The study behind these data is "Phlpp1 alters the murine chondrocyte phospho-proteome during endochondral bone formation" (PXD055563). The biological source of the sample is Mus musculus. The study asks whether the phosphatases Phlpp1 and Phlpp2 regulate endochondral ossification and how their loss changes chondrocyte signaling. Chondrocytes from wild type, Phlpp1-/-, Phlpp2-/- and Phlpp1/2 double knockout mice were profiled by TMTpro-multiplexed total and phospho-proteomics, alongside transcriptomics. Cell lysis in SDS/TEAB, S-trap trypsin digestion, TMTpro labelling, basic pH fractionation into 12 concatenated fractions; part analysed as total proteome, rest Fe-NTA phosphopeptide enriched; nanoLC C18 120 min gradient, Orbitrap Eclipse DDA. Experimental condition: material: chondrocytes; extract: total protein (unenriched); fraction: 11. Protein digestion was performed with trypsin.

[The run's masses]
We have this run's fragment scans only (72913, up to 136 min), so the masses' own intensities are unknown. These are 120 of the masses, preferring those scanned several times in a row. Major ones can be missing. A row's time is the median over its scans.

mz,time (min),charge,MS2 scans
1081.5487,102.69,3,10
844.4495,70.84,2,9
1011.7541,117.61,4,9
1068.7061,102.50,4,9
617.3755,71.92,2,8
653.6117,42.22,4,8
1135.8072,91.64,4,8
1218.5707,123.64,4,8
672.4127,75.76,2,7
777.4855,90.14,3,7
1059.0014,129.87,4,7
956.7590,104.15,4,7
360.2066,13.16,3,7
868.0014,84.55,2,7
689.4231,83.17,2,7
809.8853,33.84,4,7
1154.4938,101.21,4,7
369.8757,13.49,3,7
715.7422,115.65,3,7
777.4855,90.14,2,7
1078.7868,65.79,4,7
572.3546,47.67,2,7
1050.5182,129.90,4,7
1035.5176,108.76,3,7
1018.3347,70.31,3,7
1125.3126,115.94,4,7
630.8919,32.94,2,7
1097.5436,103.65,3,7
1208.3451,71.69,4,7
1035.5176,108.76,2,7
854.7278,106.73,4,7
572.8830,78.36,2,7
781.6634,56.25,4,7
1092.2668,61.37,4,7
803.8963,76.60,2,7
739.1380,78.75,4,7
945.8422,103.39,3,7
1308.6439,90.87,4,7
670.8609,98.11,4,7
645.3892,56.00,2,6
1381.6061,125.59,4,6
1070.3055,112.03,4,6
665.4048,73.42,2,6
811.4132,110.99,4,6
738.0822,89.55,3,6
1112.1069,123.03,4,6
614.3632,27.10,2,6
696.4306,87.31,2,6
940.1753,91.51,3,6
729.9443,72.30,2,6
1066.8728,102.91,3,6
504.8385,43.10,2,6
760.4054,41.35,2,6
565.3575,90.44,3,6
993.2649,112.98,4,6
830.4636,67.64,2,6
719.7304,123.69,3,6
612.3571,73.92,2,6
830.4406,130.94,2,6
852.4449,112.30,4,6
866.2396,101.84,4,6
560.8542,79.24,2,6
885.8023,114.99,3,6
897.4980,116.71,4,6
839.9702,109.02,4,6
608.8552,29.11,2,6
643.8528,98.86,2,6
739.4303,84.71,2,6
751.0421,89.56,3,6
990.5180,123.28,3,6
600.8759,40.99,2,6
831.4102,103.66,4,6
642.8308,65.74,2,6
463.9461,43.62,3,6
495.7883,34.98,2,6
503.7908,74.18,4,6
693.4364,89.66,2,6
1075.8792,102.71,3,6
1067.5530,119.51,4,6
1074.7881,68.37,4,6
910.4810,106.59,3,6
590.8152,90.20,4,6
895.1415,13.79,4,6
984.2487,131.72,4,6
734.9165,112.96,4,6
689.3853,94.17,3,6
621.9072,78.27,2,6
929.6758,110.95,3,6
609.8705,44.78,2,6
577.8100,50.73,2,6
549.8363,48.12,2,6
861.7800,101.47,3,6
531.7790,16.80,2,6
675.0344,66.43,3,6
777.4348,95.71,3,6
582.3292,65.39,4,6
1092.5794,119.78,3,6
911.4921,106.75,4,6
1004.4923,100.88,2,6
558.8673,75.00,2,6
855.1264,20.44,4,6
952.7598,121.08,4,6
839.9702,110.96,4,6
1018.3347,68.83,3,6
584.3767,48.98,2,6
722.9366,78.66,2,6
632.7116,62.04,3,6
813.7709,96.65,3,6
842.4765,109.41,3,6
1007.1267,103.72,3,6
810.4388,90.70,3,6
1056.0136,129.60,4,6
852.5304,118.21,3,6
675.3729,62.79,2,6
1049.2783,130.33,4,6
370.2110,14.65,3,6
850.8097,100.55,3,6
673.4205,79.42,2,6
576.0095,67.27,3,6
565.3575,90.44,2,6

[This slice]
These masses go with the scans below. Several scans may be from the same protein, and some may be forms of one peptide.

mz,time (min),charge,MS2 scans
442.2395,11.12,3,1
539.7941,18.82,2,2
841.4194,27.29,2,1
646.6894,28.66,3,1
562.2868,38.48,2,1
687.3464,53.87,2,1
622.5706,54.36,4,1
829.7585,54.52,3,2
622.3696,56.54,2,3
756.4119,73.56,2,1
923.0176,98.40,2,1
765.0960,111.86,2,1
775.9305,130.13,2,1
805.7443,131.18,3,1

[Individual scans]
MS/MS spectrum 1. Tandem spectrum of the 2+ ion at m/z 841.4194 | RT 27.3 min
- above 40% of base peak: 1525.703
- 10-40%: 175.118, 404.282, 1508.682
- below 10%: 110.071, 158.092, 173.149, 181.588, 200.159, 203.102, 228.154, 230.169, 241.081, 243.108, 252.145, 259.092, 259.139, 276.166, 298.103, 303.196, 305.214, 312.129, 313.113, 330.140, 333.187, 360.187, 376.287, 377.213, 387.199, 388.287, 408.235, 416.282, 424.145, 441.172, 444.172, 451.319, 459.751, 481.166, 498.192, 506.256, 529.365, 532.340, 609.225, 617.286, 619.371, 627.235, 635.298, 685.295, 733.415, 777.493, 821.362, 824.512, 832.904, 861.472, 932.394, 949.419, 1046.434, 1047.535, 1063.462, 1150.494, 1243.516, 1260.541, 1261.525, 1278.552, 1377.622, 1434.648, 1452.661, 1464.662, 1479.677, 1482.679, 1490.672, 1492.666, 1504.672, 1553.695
Candidate sequences:
#1 (tmtpro)-VQSNQGEEETTR (99%)
Fragment matches:
175.118  y1
276.166  y2
377.213  y3
506.256  y4
635.298  y5
821.362  y7
949.419  y8
1063.462  y9
1150.494  y10
1278.552  y11
404.282  b1
532.340  b2
619.371  b3
733.415  b4
861.472  b5
1047.535  b7
158.092  y1-NH3
259.139  y2-NH3
360.187  y3-NH3
617.286  y5-H2O
932.394  y8-NH3
1046.434  y9-NH3
1260.541  y11-H2O
1261.525  y11-NH3
376.287  a1
832.904  precursor-NH3^2
312.129  internal QSN-H2O
330.140  internal QSN
444.172  internal QGEE
305.214  whole tag

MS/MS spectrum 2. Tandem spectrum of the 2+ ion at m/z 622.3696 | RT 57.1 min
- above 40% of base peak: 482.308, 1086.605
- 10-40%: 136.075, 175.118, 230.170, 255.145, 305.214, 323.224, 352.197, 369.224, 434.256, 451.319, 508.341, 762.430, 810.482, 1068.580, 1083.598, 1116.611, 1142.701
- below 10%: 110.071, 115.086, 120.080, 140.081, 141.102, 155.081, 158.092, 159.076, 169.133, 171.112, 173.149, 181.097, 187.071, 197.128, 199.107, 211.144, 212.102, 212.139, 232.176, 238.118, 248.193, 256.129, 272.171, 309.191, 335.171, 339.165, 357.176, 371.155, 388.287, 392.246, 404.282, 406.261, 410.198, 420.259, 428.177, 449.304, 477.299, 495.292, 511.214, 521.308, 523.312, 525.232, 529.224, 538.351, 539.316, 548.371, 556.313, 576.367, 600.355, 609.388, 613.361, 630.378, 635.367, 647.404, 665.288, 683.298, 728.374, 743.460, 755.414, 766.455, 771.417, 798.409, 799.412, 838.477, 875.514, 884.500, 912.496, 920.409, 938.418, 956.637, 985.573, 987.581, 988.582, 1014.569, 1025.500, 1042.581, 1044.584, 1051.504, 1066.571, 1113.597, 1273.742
Candidate sequences:
#1 (tmtpro)-EPVLAGTPR (90%)
Fragment matches:
175.118  y1
272.171  y2
810.482  y8
434.256  b1
630.378  b3
743.460  b4
158.092  y1-NH3
255.145  y2-NH3
406.261  a1
613.361  precursor-H2O^2
305.214  whole tag

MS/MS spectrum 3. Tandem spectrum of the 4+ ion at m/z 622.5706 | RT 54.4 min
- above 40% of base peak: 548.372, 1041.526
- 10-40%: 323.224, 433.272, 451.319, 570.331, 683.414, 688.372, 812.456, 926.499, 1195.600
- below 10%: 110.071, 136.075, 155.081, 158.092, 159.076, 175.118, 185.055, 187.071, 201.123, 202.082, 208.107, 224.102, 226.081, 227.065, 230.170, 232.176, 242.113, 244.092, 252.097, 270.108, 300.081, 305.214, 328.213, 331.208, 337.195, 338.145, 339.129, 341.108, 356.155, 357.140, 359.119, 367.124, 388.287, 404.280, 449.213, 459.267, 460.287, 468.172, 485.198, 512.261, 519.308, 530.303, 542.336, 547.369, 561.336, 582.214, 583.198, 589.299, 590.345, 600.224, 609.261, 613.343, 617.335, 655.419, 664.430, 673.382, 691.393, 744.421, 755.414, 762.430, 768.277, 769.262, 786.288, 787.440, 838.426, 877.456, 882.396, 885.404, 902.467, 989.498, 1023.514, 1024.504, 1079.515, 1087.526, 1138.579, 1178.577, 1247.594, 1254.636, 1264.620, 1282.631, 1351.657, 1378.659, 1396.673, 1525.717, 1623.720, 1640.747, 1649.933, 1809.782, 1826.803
Candidate sequences:
#1 (tmtpro)-QHLENDPGSNEDADIPK(tmtpro) (99%)
Fragment matches:
451.319  y1
548.372  y2
433.272  b1
570.331  b2
683.414  b3
812.456  b4
926.499  b5
1041.526  b6
1138.579  b7
1195.600  b8
1282.631  b9
1396.673  b10
1525.717  b11
1640.747  b12
1826.803  b14
1023.514  b6-H2O
1024.504  b6-NH3
512.261  b6-H2O^2
1178.577  b8-NH3
589.299  b8-H2O^2
1264.620  b9-H2O
1378.659  b10-H2O
1623.720  b12-NH3
1809.782  b14-NH3
542.336  a2
655.419  a3
1254.636  a9
155.081  internal PG
159.076  internal DA-CO
187.071  internal DA
202.082  internal SN
224.102  internal PGS-H2O
226.081  internal EN-H2O
242.113  internal PGS
244.092  internal EN
270.108  internal DPG
341.108  internal END-H2O
356.155  internal PGSN
357.140  internal DPGS
359.119  internal END
485.198  internal PGSNE
600.224  internal PGSNED
110.071  H immonium
305.214  whole tag

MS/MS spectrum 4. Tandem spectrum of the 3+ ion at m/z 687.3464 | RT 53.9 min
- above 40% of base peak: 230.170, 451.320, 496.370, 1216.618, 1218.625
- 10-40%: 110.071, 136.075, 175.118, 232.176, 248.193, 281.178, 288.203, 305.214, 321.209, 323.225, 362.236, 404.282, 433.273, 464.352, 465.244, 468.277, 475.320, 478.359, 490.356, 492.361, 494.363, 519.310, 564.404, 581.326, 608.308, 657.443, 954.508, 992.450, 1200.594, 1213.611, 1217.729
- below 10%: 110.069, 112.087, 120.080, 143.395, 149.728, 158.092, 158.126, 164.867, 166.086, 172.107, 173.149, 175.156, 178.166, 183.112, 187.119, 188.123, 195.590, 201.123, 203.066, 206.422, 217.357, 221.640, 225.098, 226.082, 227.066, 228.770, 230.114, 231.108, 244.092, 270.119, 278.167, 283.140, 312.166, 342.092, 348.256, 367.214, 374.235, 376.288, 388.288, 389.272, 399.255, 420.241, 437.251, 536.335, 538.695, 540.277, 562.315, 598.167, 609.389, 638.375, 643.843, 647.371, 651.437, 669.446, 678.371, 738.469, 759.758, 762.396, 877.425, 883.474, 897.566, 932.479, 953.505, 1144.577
Candidate sequences:
#1 (tmtpro)-VDQDDDQDSSSLK(tmtpro) (90%)
Fragment matches:
451.320  y1
564.404  y2
651.437  y3
738.469  y4
404.282  b1
519.310  b2
647.371  b3
762.396  b4
877.425  b5
992.450  b6
376.288  a1
305.214  whole tag

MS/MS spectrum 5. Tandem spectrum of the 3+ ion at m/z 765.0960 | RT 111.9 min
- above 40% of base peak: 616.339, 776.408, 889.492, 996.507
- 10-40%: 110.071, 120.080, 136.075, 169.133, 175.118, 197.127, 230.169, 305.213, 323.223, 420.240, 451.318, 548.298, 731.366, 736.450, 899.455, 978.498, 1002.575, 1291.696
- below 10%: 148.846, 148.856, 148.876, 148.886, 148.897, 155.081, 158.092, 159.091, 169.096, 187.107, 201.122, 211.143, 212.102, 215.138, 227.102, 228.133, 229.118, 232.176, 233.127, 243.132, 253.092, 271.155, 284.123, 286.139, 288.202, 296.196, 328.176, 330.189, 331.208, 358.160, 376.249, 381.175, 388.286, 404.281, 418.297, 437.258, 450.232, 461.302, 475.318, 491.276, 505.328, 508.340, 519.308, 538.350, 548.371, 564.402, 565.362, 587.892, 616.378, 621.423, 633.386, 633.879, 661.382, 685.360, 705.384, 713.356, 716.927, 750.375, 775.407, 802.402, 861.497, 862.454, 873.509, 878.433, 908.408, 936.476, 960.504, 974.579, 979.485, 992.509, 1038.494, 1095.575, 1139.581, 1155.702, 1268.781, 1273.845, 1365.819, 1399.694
Candidate sequences:
#1 (tmtpro)-DAGLDLLPVVPPAN(deam)GVEGVR (99%)
Fragment matches:
175.118  y1
331.208  y3
616.339  y6
731.366  y7
802.402  y8
899.455  y9
450.232  y9^2
996.507  y10
1095.575  y11
1291.696  y13
420.240  b1
491.276  b2
548.298  b3
661.382  b4
776.408  b5
889.492  b6
1002.575  b7
158.092  y1-NH3
271.155  y5-H2O^2
713.356  y7-H2O
978.498  y10-H2O
979.485  y10-NH3
633.386  a4
861.497  a6
974.579  a7
169.096  internal PA
169.133  internal PV-CO
197.127  internal PV
201.122  internal LD-CO
211.143  internal LP
229.118  internal LD
284.123  internal PAN(deam)
286.139  internal GLD
296.196  internal PVV
381.175  internal PPAN(deam)
305.213  whole tag

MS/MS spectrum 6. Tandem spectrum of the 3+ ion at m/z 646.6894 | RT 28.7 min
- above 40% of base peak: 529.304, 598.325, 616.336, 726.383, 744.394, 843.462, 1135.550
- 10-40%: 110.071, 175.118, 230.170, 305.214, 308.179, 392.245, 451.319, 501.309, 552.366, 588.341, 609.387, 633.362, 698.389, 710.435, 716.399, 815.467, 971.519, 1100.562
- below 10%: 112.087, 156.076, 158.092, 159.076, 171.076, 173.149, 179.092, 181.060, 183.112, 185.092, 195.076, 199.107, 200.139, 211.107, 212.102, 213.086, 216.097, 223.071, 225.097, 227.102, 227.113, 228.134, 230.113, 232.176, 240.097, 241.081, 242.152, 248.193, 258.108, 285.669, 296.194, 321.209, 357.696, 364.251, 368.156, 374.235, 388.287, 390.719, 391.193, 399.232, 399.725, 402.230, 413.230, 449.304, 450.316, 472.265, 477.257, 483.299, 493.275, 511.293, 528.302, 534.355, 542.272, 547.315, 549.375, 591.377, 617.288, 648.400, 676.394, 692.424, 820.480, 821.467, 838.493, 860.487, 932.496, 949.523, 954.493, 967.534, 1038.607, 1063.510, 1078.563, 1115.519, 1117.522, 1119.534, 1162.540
Candidate sequences:
#1 (tmtpro)-SHSQVQEQTGTK(tmtpro) (99%)
Fragment matches:
451.319  y1
552.366  y2
609.387  y3
710.435  y4
838.493  y5
967.534  y6
392.245  b1
529.304  b2
616.336  b3
744.394  b4
843.462  b5
971.519  b6
1100.562  b7
534.355  y2-H2O
591.377  y3-H2O
296.194  y3-H2O^2
692.424  y4-H2O
820.480  y5-H2O
821.467  y5-NH3
949.523  y6-H2O
1078.563  y7-NH3
511.293  b2-H2O
598.325  b3-H2O
726.383  b4-H2O
413.230  b5-H2O^2
954.493  b6-NH3
477.257  b6-H2O^2
542.272  b7-NH3^2
364.251  a1
501.309  a2
588.341  a3
716.399  a4
815.467  a5
159.076  internal TG
200.139  internal QV-CO
212.102  internal QT-H2O
216.097  internal SQ
225.097  internal HS
228.134  internal QV
230.113  internal QT
240.097  internal QE-H2O
258.108  internal QE
110.071  H immonium
305.214  whole tag

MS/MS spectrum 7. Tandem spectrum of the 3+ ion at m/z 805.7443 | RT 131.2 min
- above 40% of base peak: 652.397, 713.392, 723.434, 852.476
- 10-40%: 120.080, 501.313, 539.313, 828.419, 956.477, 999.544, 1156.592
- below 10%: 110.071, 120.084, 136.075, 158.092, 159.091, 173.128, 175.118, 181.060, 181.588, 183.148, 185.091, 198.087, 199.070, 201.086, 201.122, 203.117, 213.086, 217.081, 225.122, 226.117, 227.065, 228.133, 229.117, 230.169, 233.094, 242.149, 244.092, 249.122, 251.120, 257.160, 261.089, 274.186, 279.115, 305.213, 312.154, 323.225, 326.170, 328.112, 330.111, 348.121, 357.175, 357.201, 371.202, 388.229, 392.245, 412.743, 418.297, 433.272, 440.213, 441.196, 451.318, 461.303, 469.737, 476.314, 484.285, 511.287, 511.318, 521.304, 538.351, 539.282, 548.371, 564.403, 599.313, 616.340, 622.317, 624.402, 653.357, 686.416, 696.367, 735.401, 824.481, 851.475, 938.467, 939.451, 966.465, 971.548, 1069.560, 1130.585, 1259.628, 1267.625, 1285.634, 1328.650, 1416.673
Candidate sequences:
#1 (tmtpro)-SFIAEFMESLQDPDLNVR (99%)
Fragment matches:
175.118  y1
274.186  y2
388.229  y3
501.313  y4
616.340  y5
713.392  y6
357.201  y6^2
828.419  y7
956.477  y8
1069.560  y9
1156.592  y10
1285.634  y11
1416.673  y12
392.245  b1
539.313  b2
652.397  b3
723.434  b4
852.476  b5
999.544  b6
1130.585  b7
1259.628  b8
158.092  y1-NH3
257.160  y2-NH3
371.202  y3-NH3
484.285  y4-NH3
599.313  y5-NH3
696.367  y6-NH3
938.467  y8-H2O
939.451  y8-NH3
469.737  y8-H2O^2
1267.625  y11-H2O
521.304  b2-H2O
1328.650  b9-H2O
511.318  a2
624.402  a3
824.481  a5
971.548  a6
173.128  internal SL-CO
185.091  internal DP-CO
199.070  internal ES-H2O
201.086  internal AE
201.122  internal SL
213.086  internal DP
217.081  internal ES
228.133  internal LN
229.117  internal DL
233.094  internal ME-CO
242.149  internal LQ
244.092  internal QD
251.120  internal FM-CO
261.089  internal ME
279.115  internal FM
326.170  internal PDL
328.112  internal DPD
330.111  internal MES-H2O
348.121  internal MES
357.175  internal LQD
440.213  internal PDLN
441.196  internal DPDL
539.282  internal PDLNV
120.080  F immonium
305.213  whole tag

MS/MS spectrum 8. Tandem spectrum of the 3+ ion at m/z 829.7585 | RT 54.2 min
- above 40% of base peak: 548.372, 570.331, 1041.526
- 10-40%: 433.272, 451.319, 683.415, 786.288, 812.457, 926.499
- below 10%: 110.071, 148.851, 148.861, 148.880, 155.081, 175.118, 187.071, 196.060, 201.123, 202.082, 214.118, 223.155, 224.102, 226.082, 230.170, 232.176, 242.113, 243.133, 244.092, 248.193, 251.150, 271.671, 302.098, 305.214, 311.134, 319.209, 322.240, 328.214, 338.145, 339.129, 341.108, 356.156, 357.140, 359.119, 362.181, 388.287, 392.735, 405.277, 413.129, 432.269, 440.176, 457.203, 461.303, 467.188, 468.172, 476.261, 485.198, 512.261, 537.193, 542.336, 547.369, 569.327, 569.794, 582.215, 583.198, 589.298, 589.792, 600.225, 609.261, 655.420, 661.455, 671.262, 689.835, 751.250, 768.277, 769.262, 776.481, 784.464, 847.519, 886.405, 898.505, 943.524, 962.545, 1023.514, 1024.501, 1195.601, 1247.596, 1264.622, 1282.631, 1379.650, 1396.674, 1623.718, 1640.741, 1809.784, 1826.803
The same neutral mass as scan 3, at another charge and at about the same time. Shared peaks include scan 3's b6, b8, b9, b10, b12, b14, y1 and y2.
Candidate sequences:
#1 (tmtpro)-QHLENDPGSNEDADIPK(tmtpro) (99%)
Fragment matches:
451.319  y1
548.372  y2
661.455  y3
776.481  y4
847.519  y5
962.545  y6
433.272  b1
570.331  b2
683.415  b3
812.457  b4
926.499  b5
1041.526  b6
569.794  b7^2
1195.601  b8
1282.631  b9
1396.674  b10
1640.741  b12
1826.803  b14
1023.514  b6-H2O
1024.501  b6-NH3
512.261  b6-H2O^2
589.298  b8-H2O^2
589.792  b8-NH3^2
1264.622  b9-H2O
1379.650  b10-NH3
689.835  b10-H2O^2
1623.718  b12-NH3
1809.784  b14-NH3
405.277  a1
542.336  a2
655.420  a3
784.464  a4
898.505  a5
155.081  internal PG
187.071  internal DA
202.082  internal SN
223.155  internal HL-CO
224.102  internal PGS-H2O
226.082  internal EN-H2O
242.113  internal PGS
243.133  internal LE
244.092  internal EN
251.150  internal HL
302.098  internal DAD
341.108  internal END-H2O
356.156  internal PGSN
357.140  internal DPGS
359.119  internal END
485.198  internal PGSNE
600.225  internal PGSNED
110.071  H immonium
305.214  whole tag

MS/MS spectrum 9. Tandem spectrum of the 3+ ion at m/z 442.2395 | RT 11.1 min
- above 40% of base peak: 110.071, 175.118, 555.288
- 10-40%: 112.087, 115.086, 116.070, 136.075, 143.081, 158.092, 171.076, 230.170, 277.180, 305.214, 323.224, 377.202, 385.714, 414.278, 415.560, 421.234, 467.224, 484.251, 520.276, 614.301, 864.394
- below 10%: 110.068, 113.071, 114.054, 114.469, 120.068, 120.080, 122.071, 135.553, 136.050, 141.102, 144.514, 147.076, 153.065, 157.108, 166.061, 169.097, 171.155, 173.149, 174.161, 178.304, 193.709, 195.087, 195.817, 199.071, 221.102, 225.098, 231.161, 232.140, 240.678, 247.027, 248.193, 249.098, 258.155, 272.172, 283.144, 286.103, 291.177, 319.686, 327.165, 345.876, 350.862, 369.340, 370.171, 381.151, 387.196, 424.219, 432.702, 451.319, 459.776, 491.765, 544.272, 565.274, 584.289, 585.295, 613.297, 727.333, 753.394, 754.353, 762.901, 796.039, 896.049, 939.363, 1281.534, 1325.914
Candidate sequences:
#1 (tmtpro)-RHGDAPPDR (99%)
Fragment matches:
175.118  y1
387.196  y3
484.251  y4
555.288  y5
727.333  y7
864.394  y8
432.702  y8^2
231.161  b1^2
385.714  b4^2
421.234  b5^2
157.108  y1-H2O
158.092  y1-NH3
370.171  y3-NH3
467.224  y4-NH3
291.177  b2-NH3^2
319.686  b3-NH3^2
753.394  b4-NH3
377.202  b4-NH3^2
141.102  internal AP-CO
169.097  internal AP
195.087  internal HG
381.151  internal HGDA
110.071  H immonium
112.087  R-NH3 immonium
305.214  whole tag

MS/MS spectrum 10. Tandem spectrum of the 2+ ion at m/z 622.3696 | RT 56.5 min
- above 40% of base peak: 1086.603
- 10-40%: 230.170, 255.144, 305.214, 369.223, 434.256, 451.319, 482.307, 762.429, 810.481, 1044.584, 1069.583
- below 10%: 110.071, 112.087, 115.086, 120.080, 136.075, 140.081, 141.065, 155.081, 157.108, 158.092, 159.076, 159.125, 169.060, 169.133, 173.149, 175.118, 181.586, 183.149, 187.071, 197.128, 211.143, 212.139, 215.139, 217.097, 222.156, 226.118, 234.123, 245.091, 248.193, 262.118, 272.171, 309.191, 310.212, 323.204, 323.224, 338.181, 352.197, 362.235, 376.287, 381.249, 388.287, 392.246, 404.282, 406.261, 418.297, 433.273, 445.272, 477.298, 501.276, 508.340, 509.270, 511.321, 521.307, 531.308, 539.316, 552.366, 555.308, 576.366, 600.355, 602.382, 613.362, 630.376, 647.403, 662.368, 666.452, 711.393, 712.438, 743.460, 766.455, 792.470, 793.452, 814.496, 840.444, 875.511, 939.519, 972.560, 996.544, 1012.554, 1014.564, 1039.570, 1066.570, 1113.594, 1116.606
Same precursor as scan 2. Shared peaks include scan 2's b1, b3, b4, y1, y2 and y8.
Candidate sequences:
#1 (tmtpro)-EPVLAGTPR (99%)
Fragment matches:
175.118  y1
272.171  y2
501.276  y5
810.481  y8
434.256  b1
531.308  b2
630.376  b3
743.460  b4
814.496  b5
972.560  b7
157.108  y1-H2O
158.092  y1-NH3
255.144  y2-NH3
792.470  y8-H2O
793.452  y8-NH3
406.261  a1
602.382  a3
613.362  precursor-H2O^2
112.087  R-NH3 immonium
305.214  whole tag

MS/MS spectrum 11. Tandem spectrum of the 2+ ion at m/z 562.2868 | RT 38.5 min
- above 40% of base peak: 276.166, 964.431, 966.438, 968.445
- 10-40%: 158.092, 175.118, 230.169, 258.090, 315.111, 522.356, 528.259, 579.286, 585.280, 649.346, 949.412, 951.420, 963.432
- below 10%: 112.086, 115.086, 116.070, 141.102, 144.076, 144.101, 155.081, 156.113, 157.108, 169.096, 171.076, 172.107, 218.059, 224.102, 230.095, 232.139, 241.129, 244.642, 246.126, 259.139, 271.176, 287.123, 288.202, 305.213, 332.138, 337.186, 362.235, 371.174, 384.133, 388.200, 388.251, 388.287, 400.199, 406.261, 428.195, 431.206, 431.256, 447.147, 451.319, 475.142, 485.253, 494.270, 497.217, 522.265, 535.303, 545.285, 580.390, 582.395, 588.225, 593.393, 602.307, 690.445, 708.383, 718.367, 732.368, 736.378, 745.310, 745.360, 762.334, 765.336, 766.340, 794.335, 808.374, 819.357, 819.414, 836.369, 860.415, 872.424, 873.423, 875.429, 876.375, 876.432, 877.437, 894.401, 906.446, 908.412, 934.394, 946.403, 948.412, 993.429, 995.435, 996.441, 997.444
Candidate sequences:
#1 (tmtpro)-GC(cam)GPC(cam)LR (98%)
Fragment matches:
175.118  y1
288.202  y2
545.285  y4
602.307  y5
762.334  y6
362.235  b1
522.265  b2
579.286  b3
836.369  b5
157.108  y1-H2O
158.092  y1-NH3
271.176  y2-NH3
431.206  y3-NH3
528.259  y4-NH3
585.280  y5-NH3
745.310  y6-NH3
494.270  a2
808.374  a5
112.086  R-NH3 immonium
305.213  whole tag

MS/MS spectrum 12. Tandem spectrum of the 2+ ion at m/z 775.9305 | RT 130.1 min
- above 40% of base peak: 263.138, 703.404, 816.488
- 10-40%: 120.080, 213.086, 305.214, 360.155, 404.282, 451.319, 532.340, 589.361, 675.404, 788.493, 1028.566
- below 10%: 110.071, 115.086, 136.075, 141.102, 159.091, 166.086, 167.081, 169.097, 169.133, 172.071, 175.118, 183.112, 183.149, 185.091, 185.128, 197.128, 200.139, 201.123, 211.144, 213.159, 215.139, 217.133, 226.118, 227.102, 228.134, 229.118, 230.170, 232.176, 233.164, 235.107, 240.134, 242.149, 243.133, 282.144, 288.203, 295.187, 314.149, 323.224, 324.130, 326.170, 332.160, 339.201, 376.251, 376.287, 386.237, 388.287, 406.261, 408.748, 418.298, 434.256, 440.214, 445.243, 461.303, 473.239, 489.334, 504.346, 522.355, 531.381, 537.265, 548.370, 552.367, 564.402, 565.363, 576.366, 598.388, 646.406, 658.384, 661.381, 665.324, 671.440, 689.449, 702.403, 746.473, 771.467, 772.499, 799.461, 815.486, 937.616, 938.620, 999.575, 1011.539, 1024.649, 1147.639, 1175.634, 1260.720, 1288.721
Candidate sequences:
#1 (tmtpro)-VGAGNLPDFLPF (99%)
Fragment matches:
166.086  y1
263.138  y2
404.282  b1
461.303  b2
532.340  b3
589.361  b4
703.404  b5
816.488  b6
1028.566  b8
1175.634  b9
1288.721  b10
799.461  b6-NH3
1011.539  b8-NH3
376.287  a1
504.346  a3
788.493  a6
1147.639  a9
1260.720  a10
172.071  internal GN
183.149  internal LP-CO
185.091  internal PD-CO
200.139  internal NL-CO
211.144  internal LP
213.086  internal PD
228.134  internal NL
326.170  internal LPD
360.155  internal PDF
440.214  internal NLPD
473.239  internal LPDF
120.080  F immonium
305.214  whole tag

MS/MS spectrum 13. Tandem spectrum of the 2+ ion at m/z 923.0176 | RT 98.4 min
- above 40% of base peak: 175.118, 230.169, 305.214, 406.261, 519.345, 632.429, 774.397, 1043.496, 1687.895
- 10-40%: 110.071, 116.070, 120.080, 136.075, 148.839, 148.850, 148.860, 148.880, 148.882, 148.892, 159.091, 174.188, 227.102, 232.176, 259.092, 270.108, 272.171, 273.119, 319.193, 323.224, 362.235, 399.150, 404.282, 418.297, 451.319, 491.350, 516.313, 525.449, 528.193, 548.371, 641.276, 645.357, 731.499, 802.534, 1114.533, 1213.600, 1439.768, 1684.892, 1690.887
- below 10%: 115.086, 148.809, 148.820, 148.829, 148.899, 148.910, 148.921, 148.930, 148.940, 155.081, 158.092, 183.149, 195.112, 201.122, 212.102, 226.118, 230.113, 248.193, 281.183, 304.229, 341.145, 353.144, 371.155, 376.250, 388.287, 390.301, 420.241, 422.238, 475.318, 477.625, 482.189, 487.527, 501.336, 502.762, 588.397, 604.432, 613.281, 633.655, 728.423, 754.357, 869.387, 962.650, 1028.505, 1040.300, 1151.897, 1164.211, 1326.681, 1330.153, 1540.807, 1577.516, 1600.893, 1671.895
Candidate sequences:
#1 (tmtpro)-TLLVAPGDEELLDR (99%)
Fragment matches:
175.118  y1
516.313  y4
645.357  y5
774.397  y6
1043.496  y9
1114.533  y10
1213.600  y11
1326.681  y12
1439.768  y13
406.261  b1
519.345  b2
632.429  b3
731.499  b4
802.534  b5
158.092  y1-NH3
273.119  y2-NH3
501.336  b2-H2O
491.350  a2
604.432  a3
226.118  internal APG
270.108  internal PGD
341.145  internal APGD
399.150  internal PGDE
528.193  internal PGDEE
641.276  internal PGDEEL
305.214  whole tag

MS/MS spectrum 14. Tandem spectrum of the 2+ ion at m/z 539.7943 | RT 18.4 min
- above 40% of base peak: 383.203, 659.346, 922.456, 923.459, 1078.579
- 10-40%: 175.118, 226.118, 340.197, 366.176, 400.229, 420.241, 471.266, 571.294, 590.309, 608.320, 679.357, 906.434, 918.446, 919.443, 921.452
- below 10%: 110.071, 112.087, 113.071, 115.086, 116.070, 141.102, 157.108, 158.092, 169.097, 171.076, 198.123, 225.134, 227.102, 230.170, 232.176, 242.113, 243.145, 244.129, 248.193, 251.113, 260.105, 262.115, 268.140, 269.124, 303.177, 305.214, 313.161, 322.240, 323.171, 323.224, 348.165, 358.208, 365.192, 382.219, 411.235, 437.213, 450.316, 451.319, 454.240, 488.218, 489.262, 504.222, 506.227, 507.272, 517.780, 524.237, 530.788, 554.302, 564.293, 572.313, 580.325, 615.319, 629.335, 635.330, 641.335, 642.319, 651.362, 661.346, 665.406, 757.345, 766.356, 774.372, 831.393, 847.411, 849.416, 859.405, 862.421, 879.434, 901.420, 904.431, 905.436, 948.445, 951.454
Candidate sequences:
#1 (tmtpro)-DSTAPQR (99%)
Fragment matches:
175.118  y1
303.177  y2
400.229  y3
471.266  y4
572.313  y5
659.346  y6
420.241  b1
507.272  b2
608.320  b3
679.357  b4
157.108  y1-H2O
158.092  y1-NH3
382.219  y3-H2O
383.203  y3-NH3
454.240  y4-NH3
554.302  y5-H2O
641.335  y6-H2O
642.319  y6-NH3
489.262  b2-H2O
590.309  b3-H2O
661.346  b4-H2O
580.325  a3
651.362  a4
530.788  precursor-H2O^2
1078.579  precursor
141.102  internal AP-CO
169.097  internal AP
198.123  internal PQ-CO
226.118  internal PQ
112.087  R-NH3 immonium
305.214  whole tag

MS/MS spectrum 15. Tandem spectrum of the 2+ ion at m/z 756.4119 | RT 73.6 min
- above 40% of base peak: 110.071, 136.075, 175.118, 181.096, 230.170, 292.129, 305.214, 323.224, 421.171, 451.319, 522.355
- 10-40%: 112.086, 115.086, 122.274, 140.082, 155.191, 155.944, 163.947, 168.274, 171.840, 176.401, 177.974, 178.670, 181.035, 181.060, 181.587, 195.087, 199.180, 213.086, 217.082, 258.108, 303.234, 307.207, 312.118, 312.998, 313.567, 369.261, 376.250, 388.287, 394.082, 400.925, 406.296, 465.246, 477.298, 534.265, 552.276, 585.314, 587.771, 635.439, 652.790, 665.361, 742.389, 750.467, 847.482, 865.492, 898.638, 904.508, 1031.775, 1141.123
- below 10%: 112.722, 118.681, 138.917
Candidate sequences: no reliable match

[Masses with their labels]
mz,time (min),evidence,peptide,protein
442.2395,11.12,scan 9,(tmtpro)-RHGDAPPDR,Rpap1
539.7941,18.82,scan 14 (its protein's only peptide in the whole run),(tmtpro)-DSTAPQR,Mark2 (rests on one peptide)
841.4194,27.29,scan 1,(tmtpro)-VQSNQGEEETTR,Txnl1
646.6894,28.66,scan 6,(tmtpro)-SHSQVQEQTGTK(tmtpro),Rpap1
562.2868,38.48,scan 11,(tmtpro)-GC(cam)GPC(cam)LR,Txnl1
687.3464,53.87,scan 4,(tmtpro)-VDQDDDQDSSSLK(tmtpro),Rnf214
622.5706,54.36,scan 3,(tmtpro)-QHLENDPGSNEDADIPK(tmtpro),Txnl1
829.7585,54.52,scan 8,(tmtpro)-QHLENDPGSNEDADIPK(tmtpro),Txnl1
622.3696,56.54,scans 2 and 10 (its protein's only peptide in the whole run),(tmtpro)-EPVLAGTPR,Piezo1 (rests on one peptide)
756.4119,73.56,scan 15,unknown,-
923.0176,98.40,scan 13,(tmtpro)-TLLVAPGDEELLDR,Rpap1
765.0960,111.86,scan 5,(tmtpro)-DAGLDLLPVVPPAN(deam)GVEGVR,Rnf214
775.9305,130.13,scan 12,(tmtpro)-VGAGNLPDFLPF,Cand2
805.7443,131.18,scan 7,(tmtpro)-SFIAEFMESLQDPDLNVR,Cand2

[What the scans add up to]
- Scans 1, 3, 8 and 11: 3 peptides of Thioredoxin-like protein 1 (Txnl1, Q8CDN6). These scans cover residues 33-39, 105-121 and 248-259 of its 289 residues.
- Scans 4 and 5: 2 peptides of RING finger protein 214 (Rnf214, Q8BFU3). These scans cover residues 166-198 of its 668 residues.
- Scans 6, 9 and 13: 3 peptides of RNA polymerase II-associated protein 1 (Rpap1, Q80TE0). These scans cover residues 39-47, 264-275 and 484-497 of its 1409 residues.
- Scans 7 and 12: 2 peptides of Cullin-associated NEDD8-dissociated protein 2 (Cand2, Q6ZQ73). These scans cover residues 887-898 and 1010-1027 of its 1235 residues.